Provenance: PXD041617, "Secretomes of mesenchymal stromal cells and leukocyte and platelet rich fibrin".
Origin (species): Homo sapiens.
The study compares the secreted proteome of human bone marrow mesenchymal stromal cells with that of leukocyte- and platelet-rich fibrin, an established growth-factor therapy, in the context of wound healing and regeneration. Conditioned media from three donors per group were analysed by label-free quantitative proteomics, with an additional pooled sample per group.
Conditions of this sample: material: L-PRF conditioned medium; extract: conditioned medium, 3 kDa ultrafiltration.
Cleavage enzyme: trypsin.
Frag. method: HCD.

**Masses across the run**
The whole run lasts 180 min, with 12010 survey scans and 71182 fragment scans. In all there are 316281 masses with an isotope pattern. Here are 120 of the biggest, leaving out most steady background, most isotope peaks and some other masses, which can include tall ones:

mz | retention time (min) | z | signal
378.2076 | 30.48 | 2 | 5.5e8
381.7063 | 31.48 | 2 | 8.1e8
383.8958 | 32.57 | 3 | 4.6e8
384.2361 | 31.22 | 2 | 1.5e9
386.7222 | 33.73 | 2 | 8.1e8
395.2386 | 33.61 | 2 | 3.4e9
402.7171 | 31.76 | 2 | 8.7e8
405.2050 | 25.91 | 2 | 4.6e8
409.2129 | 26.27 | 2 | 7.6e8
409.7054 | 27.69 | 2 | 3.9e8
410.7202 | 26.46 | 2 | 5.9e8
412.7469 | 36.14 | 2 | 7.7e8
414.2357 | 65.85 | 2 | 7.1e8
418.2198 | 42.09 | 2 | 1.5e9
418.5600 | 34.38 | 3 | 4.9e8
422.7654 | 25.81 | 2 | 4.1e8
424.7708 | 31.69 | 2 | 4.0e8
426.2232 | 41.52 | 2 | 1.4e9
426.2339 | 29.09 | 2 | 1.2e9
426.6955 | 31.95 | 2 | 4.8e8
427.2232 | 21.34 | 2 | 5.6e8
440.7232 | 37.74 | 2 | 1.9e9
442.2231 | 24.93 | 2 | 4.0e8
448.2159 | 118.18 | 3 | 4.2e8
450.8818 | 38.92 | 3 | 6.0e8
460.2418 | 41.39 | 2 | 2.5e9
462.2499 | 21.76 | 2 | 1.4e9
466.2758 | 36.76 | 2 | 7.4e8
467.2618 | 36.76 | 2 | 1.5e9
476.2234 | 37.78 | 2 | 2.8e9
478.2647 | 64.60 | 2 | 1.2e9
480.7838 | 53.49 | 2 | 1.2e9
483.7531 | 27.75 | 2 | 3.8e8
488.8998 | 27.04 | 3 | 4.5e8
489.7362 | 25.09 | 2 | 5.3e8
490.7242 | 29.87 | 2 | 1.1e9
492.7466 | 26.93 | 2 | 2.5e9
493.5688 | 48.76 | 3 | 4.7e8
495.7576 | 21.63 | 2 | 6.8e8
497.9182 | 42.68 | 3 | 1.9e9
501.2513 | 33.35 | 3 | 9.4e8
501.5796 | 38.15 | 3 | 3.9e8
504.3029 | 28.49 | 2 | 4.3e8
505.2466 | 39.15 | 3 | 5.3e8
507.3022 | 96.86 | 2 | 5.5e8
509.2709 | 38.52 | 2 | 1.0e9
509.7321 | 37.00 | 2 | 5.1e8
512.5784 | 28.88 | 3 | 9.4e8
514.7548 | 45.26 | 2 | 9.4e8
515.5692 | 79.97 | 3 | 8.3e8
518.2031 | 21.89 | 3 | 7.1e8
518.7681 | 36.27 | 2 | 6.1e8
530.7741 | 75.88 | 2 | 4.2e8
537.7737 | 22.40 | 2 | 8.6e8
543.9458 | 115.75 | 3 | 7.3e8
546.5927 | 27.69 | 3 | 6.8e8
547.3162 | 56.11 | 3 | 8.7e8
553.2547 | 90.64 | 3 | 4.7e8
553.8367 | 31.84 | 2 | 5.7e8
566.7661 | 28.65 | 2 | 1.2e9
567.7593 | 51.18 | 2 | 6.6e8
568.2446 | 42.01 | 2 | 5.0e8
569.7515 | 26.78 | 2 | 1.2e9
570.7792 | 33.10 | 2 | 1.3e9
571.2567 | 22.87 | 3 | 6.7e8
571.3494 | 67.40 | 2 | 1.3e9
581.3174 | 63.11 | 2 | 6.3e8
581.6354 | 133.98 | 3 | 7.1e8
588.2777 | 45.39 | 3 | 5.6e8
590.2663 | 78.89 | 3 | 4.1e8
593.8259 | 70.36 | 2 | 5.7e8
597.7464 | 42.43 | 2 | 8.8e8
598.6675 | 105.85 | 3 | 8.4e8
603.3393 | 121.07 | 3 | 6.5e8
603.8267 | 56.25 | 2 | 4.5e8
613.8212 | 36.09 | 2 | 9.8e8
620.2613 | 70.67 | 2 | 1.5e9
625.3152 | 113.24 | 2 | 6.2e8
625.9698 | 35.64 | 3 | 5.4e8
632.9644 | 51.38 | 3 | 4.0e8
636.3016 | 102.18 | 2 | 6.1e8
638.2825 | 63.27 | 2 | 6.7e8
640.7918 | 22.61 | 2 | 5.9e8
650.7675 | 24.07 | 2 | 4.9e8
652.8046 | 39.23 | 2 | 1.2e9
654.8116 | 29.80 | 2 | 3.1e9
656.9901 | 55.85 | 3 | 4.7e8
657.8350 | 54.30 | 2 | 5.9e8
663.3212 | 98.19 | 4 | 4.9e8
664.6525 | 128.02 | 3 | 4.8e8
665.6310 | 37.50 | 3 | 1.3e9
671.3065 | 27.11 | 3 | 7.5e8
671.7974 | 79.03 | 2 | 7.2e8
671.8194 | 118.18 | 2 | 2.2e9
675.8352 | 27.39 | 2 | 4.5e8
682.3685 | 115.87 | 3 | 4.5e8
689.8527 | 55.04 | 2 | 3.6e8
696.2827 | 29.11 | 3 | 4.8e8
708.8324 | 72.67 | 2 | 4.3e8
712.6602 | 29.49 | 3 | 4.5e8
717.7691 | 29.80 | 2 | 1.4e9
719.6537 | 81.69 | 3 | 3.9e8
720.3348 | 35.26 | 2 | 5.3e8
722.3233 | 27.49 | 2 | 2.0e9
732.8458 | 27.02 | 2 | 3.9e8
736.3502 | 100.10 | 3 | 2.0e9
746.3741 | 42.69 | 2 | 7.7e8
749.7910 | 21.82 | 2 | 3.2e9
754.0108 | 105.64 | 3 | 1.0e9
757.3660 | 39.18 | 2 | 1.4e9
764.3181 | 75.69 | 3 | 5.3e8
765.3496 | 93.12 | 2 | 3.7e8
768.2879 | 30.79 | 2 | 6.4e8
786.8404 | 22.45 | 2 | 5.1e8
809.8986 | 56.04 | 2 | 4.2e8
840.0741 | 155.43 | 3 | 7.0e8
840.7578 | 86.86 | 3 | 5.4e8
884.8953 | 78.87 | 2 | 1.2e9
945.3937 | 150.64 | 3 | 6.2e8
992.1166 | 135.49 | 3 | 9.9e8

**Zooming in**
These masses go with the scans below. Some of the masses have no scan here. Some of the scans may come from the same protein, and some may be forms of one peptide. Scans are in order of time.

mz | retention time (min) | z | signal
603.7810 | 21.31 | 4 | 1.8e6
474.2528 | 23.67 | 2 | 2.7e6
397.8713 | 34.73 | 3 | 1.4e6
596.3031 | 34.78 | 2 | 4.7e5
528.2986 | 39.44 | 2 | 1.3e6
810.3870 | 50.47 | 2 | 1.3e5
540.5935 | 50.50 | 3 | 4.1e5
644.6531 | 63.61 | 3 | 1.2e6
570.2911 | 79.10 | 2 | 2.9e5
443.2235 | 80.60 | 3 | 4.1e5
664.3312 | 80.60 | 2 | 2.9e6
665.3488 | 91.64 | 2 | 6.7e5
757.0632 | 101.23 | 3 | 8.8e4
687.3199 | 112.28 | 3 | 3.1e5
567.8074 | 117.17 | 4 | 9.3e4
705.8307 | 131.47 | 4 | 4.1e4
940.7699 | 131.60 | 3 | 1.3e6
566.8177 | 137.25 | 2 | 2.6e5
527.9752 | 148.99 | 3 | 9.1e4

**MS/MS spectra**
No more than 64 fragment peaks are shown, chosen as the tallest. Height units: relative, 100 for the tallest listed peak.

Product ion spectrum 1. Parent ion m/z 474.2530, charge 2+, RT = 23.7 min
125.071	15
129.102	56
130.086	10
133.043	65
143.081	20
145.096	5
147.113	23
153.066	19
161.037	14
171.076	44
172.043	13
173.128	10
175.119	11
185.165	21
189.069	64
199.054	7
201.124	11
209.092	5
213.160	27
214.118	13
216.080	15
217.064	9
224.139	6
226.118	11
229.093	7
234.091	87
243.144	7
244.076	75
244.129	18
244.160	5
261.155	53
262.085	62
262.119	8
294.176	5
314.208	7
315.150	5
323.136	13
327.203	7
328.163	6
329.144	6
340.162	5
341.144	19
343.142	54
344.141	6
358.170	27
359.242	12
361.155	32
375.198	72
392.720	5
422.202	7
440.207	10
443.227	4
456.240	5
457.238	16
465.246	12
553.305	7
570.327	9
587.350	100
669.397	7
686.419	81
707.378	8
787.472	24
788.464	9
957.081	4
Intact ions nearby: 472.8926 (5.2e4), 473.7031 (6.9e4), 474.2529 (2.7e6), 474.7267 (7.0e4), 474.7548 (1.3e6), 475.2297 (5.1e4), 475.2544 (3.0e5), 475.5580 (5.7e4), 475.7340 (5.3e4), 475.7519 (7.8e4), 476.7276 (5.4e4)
Shortlist:
* C[Carbamidomethyl]TVIVNNK - 0.99
Fragment ions: y1-H2O 129.102; y1-NH3 130.086; a1 133.043; y1 147.113; internal TV-CO 173.128; internal VI-CO 185.165; internal TV 201.124; internal VI 213.160; internal VN 214.118; internal NN 229.093; a2 234.091; y2-H2O 243.144; b2-H2O 244.076; y2-NH3 244.129; y2 261.155; b2 262.085; y5(2+) 294.176; internal TVI 314.208; internal IVN 327.203; internal VNN 328.163; b3-H2O 343.142; y3-NH3 358.170; b3 361.155; y3 375.198; y4-NH3 457.238; p-H2O(2+) 465.246; y5-NH3 570.327; y5 587.350; y6-NH3 669.397; y6 686.419; y7 787.472

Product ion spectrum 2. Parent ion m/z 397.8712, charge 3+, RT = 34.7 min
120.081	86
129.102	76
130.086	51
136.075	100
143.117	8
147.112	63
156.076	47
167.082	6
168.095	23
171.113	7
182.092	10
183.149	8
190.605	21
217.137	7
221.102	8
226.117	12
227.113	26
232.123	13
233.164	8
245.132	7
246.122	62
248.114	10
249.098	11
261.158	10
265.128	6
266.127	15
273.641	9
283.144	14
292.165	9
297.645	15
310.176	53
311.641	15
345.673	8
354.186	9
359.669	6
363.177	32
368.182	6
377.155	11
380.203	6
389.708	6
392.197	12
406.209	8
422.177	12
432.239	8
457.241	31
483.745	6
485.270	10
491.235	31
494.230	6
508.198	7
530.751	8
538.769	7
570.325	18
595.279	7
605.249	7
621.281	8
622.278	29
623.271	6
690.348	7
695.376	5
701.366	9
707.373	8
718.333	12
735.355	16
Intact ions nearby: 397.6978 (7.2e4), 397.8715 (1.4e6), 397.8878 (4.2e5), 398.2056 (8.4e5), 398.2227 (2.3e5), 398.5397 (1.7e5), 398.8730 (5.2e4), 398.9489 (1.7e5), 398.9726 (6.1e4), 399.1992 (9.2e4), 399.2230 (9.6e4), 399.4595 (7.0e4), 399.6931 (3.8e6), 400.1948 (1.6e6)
Shortlist:
* PQHQMLFYK - 0.99
Fragment ions: immonium F 120.081; y1-H2O 129.102; y1-NH3 130.086; immonium Y 136.075; y1 147.112; b3(2+) 182.092; internal ML-CO 217.137; b2 226.117; internal LF-CO 233.164; internal ML 245.132; b4(2+) 246.122; internal LF 261.158; y2-H2O 292.165; y2 310.176; b5(2+) 311.641; b6-NH3(2+) 359.669; b3 363.177; b6(2+) 368.182; p-NH3(3+) 392.197; y3 457.241; y7(2+) 483.745; b4 491.235; y4 570.325; b5-NH3 605.249; b5 622.278; y5 701.366; b6-NH3 718.333; b6 735.355

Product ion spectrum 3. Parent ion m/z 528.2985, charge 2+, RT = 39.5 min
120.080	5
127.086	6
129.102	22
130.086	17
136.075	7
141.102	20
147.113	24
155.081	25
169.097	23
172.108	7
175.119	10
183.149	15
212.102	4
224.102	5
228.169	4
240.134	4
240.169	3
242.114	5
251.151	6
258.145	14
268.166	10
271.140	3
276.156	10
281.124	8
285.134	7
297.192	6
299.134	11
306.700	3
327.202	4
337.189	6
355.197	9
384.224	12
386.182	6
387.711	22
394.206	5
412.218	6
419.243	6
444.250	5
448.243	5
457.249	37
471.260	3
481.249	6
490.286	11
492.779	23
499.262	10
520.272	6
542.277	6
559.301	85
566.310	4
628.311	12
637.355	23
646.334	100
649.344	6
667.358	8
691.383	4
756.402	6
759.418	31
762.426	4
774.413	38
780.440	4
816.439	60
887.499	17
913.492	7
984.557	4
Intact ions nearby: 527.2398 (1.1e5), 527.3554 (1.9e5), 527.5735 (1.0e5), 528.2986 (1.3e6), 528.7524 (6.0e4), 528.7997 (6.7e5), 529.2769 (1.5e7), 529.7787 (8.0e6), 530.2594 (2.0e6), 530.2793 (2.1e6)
Shortlist:
* APIHFTIEK - 0.99
Fragment ions: immonium F 120.080; y1-H2O 129.102; y1-NH3 130.086; a2 141.102; y1 147.113; b2 169.097; y2-H2O 258.145; y2 276.156; internal HFT 386.182; y6(2+) 387.711; b4 419.243; y7(2+) 444.250; y4 490.286; y8(2+) 492.779; b5 566.310; y5 637.355; b6-H2O 649.344; b6 667.358; y6-H2O 756.402; b7-H2O 762.426; y6 774.413; b7 780.440; y7 887.499; y8 984.557

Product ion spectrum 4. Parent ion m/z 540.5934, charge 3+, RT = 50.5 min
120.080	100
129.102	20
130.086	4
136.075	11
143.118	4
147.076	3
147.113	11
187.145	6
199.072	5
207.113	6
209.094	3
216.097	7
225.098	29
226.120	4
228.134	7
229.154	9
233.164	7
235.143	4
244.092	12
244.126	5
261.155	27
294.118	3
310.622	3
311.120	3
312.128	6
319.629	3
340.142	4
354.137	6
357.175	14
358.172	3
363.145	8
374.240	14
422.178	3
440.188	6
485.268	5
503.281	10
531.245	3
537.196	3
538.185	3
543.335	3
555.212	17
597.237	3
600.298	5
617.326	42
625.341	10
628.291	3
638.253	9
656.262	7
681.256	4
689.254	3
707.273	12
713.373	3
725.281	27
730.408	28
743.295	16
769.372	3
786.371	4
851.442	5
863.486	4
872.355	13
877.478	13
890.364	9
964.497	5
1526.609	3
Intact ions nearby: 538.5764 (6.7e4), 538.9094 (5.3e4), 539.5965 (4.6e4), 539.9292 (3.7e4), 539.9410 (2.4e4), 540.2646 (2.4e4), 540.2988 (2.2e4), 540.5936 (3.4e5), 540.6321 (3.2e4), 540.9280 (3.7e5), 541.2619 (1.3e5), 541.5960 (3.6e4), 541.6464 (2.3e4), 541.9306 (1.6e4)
Shortlist:
* SHSQDTSFLNELNK - 0.99
Fragment ions: immonium F 120.080; y1-H2O 129.102; y1-NH3 130.086; y1 147.113; internal SQ 216.097; b2 225.098; internal LN 228.134; internal QD 244.092; y2-NH3 244.126; y2 261.155; b3-H2O 294.118; b3 312.128; b6-H2O(2+) 319.629; internal LNE 357.175; b7-H2O(2+) 363.145; y3 374.240; b4-H2O 422.178; b4 440.188; y4-H2O 485.268; y4 503.281; b5-NH3 538.185; b5 555.212; y5-NH3 600.298; y5 617.326; b6-H2O 638.253; b6 656.262; b7-H2O 725.281; y6 730.408; b7 743.295; b8-H2O 872.355; y7 877.478; b8 890.364

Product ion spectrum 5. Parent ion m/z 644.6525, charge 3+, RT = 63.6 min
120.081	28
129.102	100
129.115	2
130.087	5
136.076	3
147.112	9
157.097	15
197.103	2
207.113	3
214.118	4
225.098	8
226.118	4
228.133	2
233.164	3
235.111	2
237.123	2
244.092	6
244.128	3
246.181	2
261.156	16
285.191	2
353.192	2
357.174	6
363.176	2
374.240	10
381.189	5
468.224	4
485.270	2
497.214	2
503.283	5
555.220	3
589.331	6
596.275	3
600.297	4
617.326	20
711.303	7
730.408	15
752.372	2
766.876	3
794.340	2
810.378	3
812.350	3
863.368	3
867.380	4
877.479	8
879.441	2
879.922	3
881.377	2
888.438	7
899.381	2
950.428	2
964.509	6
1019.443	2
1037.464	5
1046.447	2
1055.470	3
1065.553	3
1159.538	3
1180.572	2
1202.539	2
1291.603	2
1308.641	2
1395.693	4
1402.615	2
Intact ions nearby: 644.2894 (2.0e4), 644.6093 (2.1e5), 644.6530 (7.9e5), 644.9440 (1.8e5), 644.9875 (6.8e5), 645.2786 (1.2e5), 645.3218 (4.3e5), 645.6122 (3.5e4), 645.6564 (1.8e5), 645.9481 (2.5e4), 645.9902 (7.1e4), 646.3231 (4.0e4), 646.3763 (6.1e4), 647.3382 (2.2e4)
Compared with scan 4, this peptide measures about 312.18 Da heavier. Recurring here: scan 4's y1, y2, y3, y4, y5, y6 and y7. Moved by the same mass: that scan's b4 to 752.372 (b8 here), b5 to 867.380 (b9 here), b7 to 1055.470 (b11 here), b8 to 1202.539 (b12 here).
Shortlist:
* GVGVSHSQDTSFLNELNK - 0.99
Fragment ions: immonium F 120.081; a2 129.102; y1-NH3 130.087; y1 147.112; b2 157.097; internal SH-CO 197.103; b3 214.118; internal SH 225.098; internal LN 228.133; internal QD 244.092; y2-NH3 244.128; y2 261.156; internal LNE 357.174; y3 374.240; internal GVSH 381.189; y4-H2O 485.270; y4 503.283; y5-NH3 600.297; y5 617.326; y6 730.408; b8 752.372; y13(2+) 766.876; y14(2+) 810.378; b9 867.380; y7 877.479; y16-H2O(2+) 879.441; y16-NH3(2+) 879.922; y16(2+) 888.438; b10-H2O 950.428; y8 964.509; b11-H2O 1037.464; b11 1055.470; y9 1065.553; y10 1180.572; b12 1202.539; y11-NH3 1291.603; y11 1308.641; y12 1395.693

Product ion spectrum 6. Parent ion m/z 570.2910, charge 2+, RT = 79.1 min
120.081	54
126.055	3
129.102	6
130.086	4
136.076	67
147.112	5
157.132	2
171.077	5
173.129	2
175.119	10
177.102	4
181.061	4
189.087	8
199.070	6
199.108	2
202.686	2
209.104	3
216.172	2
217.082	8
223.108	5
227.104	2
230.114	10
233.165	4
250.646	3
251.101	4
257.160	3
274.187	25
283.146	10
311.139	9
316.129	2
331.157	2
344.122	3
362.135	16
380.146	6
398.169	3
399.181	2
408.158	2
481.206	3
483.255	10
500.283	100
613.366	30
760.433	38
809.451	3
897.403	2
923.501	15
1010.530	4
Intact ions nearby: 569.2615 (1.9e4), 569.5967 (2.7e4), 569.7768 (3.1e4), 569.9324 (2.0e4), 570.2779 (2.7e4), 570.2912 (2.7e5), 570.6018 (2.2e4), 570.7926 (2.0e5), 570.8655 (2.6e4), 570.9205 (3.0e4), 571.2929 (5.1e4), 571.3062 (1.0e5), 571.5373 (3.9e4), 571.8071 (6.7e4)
Shortlist:
* ESYFIPEVR - 0.99
Fragment ions: immonium F 120.081; immonium Y 136.076; y1 175.119; a2 189.087; b2-H2O 199.070; internal PE-CO 199.108; b2 217.082; internal SY-CO 223.108; internal PE 227.104; y4(2+) 250.646; internal SY 251.101; y2-NH3 257.160; y2 274.187; internal YF-CO 283.146; internal YF 311.139; b3-H2O 362.135; b3 380.146; internal SYF 398.169; y4-NH3 483.255; y4 500.283; y5 613.366; y6 760.433; y7 923.501; y8 1010.530

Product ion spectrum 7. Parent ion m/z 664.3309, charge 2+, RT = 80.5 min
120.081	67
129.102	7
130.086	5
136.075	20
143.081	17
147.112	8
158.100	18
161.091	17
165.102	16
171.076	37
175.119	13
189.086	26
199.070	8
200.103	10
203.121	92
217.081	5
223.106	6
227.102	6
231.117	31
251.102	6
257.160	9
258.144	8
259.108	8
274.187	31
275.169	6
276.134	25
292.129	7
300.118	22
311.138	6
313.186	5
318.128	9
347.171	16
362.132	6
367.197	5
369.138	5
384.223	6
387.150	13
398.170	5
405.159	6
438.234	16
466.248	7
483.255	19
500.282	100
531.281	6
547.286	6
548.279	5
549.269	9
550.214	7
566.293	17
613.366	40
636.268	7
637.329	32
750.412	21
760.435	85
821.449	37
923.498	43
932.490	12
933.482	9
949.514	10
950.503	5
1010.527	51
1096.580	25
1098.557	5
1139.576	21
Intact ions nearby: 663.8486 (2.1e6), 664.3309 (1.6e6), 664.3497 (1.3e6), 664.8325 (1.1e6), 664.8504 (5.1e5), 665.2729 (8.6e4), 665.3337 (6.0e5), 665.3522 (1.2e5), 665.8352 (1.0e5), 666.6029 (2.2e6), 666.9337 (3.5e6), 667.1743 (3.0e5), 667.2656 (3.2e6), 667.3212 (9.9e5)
Against scan 6, the neutral mass is about 188.08 Da heavier. Recurring here: scan 6's y1, y2, y4, y5, y6, y7 and y8. Shifted by that mass: scan 6's b2 to 405.159 (b4 here).
Shortlist:
* STESYFIPEVR - 0.99
Fragment ions: immonium F 120.081; immonium Y 136.075; a2 161.091; b2-H2O 171.076; y1 175.119; b2 189.086; internal ES-H2O 199.070; internal ES 217.081; internal SY-CO 223.106; internal PE 227.102; internal SY 251.102; y2-NH3 257.160; y2 274.187; b3-H2O 300.118; internal YF 311.138; b3 318.128; b4-H2O 387.150; internal SYF 398.170; b4 405.159; y4-NH3 483.255; y4 500.282; b5-H2O 550.214; y5 613.366; y6 760.435; y7 923.498; y8 1010.527; y9 1139.576

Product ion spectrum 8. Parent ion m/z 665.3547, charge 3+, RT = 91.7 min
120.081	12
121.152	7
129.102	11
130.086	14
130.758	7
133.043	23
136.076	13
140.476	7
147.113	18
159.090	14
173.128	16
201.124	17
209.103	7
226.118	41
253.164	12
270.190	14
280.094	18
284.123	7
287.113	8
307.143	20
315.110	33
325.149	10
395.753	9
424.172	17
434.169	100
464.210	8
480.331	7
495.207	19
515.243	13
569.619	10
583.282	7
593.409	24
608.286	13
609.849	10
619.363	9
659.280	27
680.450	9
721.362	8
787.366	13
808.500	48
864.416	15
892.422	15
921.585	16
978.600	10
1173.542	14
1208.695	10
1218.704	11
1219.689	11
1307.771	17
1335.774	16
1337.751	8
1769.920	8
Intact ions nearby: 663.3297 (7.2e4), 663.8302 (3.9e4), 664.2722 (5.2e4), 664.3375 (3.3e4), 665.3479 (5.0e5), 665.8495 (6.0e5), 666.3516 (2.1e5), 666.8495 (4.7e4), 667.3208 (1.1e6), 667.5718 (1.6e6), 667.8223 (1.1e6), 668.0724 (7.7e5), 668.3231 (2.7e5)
Shortlist:
* LRPLLSQLGGNSVPQPGC[Carbamidomethyl]T - 0.99
Fragment ions: immonium C(cam) 133.043; internal LS-CO 173.128; internal LS 201.124; internal PQ 226.118; b2-NH3 253.164; b2 270.190; y2 280.094; internal PGC[Carbamidomethyl] 315.110; b7-H2O(2+) 395.753; y4 434.169; b4 480.331; b5 593.409; b12-H2O(2+) 609.849; y6 659.280; b6 680.450; b7 808.500; b8 921.585; b9 978.600; b12-H2O 1218.704; b12-NH3 1219.689; a13 1307.771; b13 1335.774

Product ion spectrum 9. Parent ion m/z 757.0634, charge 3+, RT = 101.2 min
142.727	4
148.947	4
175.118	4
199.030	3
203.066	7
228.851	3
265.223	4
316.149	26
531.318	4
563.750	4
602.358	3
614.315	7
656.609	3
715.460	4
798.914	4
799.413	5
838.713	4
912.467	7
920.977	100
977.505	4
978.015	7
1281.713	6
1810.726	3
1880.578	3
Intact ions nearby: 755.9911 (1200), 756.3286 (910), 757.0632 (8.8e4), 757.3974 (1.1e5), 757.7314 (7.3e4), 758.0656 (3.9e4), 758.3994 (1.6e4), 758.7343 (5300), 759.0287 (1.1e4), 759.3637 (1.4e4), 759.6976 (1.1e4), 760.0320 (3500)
Shortlist:
* SDLLPFC[Carbamidomethyl]RPGPEGQLAATALR - 0.90
Fragment ions: y1 175.118; b2 203.066; b3 316.149; y5 531.318; y6 602.358; y7 715.460; y15(2+) 798.914; y15(2+) isotope 799.413; y17-NH3(2+) 912.467; y17(2+) 920.977; y18(2+) 977.505; y18(2+) isotope 978.015

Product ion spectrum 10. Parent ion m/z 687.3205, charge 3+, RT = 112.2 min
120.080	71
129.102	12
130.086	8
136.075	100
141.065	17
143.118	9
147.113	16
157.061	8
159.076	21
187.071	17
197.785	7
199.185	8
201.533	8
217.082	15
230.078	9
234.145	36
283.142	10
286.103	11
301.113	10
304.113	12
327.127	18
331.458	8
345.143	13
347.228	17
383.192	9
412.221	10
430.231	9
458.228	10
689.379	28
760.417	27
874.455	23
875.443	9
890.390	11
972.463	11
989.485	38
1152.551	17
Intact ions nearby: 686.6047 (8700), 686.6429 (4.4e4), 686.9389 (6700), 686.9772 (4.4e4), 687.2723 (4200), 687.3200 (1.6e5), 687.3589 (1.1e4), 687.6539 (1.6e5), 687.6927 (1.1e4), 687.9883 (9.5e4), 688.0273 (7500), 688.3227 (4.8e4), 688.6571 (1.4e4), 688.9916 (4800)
Shortlist:
* ADTGISSEFYDNANDLLSK - 0.99
Fragment ions: immonium F 120.080; y1-H2O 129.102; y1-NH3 130.086; immonium Y 136.075; y1 147.113; a2 159.076; b2 187.071; internal DT 217.082; internal DN 230.078; y2 234.145; internal SSE-H2O 286.103; internal DNA 301.113; internal SSE 304.113; b4-H2O 327.127; b4 345.143; y3 347.228; a5 430.231; b5 458.228; y6 689.379; y7 760.417; y8 874.455; b9-H2O 890.390; y9-NH3 972.463; y9 989.485; y10 1152.551

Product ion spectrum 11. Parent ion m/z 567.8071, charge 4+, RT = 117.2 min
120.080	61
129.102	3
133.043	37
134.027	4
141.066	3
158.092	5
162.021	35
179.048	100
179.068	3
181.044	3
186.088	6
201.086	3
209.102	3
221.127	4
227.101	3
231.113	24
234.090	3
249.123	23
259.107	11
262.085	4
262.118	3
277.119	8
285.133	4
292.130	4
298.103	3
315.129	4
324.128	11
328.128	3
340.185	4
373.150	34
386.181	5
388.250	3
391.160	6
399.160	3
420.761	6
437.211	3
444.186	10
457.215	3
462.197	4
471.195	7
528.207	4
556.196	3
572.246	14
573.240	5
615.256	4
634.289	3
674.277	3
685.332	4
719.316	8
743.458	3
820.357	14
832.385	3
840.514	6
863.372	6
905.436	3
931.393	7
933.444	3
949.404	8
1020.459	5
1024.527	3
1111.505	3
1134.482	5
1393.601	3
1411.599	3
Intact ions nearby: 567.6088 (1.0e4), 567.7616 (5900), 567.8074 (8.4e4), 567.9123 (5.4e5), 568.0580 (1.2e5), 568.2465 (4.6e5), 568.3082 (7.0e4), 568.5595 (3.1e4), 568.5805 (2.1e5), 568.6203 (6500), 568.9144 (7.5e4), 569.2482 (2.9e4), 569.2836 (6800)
Shortlist:
* C[Carbamidomethyl]TIQVTHLAQEFPEIIIQK - 0.90
Fragment ions: immonium F 120.080; y1-H2O 129.102; a1 133.043; a2 234.090; b2 262.085; internal PEI 340.185; y3 388.250; y7(2+) 420.761; b6-H2O 685.332; y6 743.458; y7 840.514; b9 1024.527

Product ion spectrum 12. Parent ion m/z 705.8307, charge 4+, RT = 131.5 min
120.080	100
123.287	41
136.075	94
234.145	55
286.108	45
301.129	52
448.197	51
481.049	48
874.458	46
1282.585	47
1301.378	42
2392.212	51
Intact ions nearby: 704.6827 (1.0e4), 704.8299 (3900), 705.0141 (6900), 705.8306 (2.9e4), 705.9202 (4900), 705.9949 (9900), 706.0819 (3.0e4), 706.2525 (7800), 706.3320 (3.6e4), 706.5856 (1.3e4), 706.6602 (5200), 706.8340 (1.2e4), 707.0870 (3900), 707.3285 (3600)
Shortlist:
* YHFEALADTGISSEFYDNANDLLSK - 0.60
Fragment ions: immonium F 120.080; immonium Y 136.075; y2 234.145; b2 301.129; b3 448.197; y8 874.458; y11-NH3 1282.585

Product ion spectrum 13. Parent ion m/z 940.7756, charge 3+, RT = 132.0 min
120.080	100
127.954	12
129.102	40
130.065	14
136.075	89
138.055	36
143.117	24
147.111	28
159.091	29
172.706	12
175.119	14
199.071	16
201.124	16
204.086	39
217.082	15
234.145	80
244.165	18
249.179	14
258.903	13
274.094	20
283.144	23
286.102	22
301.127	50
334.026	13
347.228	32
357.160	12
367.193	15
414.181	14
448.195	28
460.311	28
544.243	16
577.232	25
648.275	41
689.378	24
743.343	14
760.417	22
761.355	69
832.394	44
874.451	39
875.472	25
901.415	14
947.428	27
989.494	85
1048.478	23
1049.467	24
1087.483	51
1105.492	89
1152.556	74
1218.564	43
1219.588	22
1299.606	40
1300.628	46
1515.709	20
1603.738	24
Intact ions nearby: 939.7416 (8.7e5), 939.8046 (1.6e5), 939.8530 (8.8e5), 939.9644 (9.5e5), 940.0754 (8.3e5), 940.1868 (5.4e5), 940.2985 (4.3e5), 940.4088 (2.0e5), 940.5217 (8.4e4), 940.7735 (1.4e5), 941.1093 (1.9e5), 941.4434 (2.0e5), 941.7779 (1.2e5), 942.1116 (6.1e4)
Against scan 10, this peptide measures about 760.37 Da heavier. Shared peaks include scan 10's y1, y2, y3, y6, y7, y8, y9 and y10. Moved by the same mass: scan 10's b2 to 947.428 (b8 here), b4 to 1105.492 (b10 here).
Shortlist:
* YHFEALADTGISSEFYDNANDLLSK - 0.99
Fragment ions: immonium F 120.080; y1-H2O 129.102; immonium Y 136.075; y1 147.111; internal DT-H2O 199.071; internal IS 201.124; internal DT 217.082; y2 234.145; b2 301.127; y3 347.228; b3 448.195; y4 460.311; b10-H2O(2+) 544.243; b4 577.232; b5 648.275; y6 689.378; b6-H2O 743.343; y7 760.417; b6 761.355; b7 832.394; y8 874.451; b8 947.428; y9 989.494; b9 1048.478; b10-H2O 1087.483; b10 1105.492; y10 1152.556; b11 1218.564; y11 1299.606; y13 1515.709

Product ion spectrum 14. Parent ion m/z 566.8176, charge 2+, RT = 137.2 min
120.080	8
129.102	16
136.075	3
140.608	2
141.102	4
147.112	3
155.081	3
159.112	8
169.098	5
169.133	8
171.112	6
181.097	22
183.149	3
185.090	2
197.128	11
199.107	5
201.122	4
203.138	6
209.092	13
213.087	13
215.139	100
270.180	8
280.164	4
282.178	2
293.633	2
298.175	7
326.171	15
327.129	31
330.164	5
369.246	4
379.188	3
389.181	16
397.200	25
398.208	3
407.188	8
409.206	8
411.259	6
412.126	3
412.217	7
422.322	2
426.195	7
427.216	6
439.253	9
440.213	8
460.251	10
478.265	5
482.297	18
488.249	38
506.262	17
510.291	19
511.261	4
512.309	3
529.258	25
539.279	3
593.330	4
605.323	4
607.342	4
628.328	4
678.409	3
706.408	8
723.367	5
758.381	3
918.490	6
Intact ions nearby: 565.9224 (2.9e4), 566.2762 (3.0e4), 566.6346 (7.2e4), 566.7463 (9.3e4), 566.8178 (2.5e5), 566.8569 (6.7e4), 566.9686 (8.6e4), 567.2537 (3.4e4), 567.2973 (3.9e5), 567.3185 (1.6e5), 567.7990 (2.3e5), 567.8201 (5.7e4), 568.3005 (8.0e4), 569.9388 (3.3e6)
Shortlist:
* APLDIPVPDPV - 0.99
Fragment ions: a2 141.102; b2 169.098; y2-H2O 197.128; y2 215.139; b3 282.178; internal PLD 326.171; y3 330.164; y4-H2O 409.206; y4 427.216; internal PLDI 439.253; a5 482.297; internal PVPDP 506.262; b5 510.291; y6-H2O 605.323; b6 607.342; b7 706.408; b9 918.490

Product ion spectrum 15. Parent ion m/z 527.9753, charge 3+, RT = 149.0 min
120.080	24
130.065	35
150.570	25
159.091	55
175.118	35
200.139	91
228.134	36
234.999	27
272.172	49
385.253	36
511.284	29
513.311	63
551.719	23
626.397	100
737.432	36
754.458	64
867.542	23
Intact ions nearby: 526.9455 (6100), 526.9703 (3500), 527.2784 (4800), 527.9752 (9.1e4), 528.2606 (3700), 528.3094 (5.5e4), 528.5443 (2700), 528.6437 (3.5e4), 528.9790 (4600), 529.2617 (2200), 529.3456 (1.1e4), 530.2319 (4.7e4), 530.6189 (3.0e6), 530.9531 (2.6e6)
Shortlist:
* NLVTTWLQLQIPR - 0.99
Fragment ions: immonium W 159.091; y1 175.118; a2 200.139; b2 228.134; y2 272.172; y3 385.253; b5-H2O 511.284; y4 513.311; y5 626.397; y6-NH3 737.432; y6 754.458; y7 867.542

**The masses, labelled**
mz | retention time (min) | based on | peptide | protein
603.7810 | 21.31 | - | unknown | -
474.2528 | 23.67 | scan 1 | C[Carbamidomethyl]TVIVNNK | PECAM1
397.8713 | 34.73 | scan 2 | PQHQMLFYK | PECAM1
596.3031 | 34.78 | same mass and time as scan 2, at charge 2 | PQHQMLFYK | PECAM1
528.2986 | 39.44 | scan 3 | APIHFTIEK | PECAM1
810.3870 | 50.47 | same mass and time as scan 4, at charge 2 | SHSQDTSFLNELNK | C8A
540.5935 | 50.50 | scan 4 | SHSQDTSFLNELNK | C8A
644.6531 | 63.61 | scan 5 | GVGVSHSQDTSFLNELNK | C8A
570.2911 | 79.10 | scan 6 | ESYFIPEVR | PECAM1
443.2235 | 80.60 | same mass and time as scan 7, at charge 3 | STESYFIPEVR | PECAM1
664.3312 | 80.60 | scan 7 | STESYFIPEVR | PECAM1
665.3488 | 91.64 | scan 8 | LRPLLSQLGGNSVPQPGC[Carbamidomethyl]T | ARHGEF1
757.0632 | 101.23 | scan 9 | SDLLPFC[Carbamidomethyl]RPGPEGQLAATALR | ARHGEF1
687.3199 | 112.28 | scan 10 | ADTGISSEFYDNANDLLSK | C8A
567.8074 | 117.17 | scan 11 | C[Carbamidomethyl]TIQVTHLAQEFPEIIIQK | PECAM1
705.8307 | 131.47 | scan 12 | YHFEALADTGISSEFYDNANDLLSK (uncertain) | C8A, if the peptide is right
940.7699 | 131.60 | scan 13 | YHFEALADTGISSEFYDNANDLLSK | C8A
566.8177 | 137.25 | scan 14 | APLDIPVPDPV | PSME1
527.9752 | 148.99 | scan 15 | NLVTTWLQLQIPR | PSME1

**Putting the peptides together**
- Scans 1, 2, 3, 6, 7 and 11: 6 peptides of Platelet endothelial cell adhesion molecule (PECAM1, P16284). These scans cover residues 69-77, 90-100, 109-116, 159-167 and 256-274 of its 738 residues.
- Scans 4, 5, 10 and 13: 4 peptides of Complement component C8 alpha chain (C8A, P07357). These scans cover residues 215-239 and 264-281 of its 584 residues. Scan 12 may belong here too.
- Scans 8 and 9: 2 peptides of Rho guanine nucleotide exchange factor 1 (ARHGEF1, Q92888). These scans cover residues 809-829 and 894-912 of its 912 residues.
- Scans 14 and 15: 2 peptides of Proteasome activator complex subunit 1 (PSME1, Q06323). These scans cover residues 59-69 and 129-141 of its 249 residues.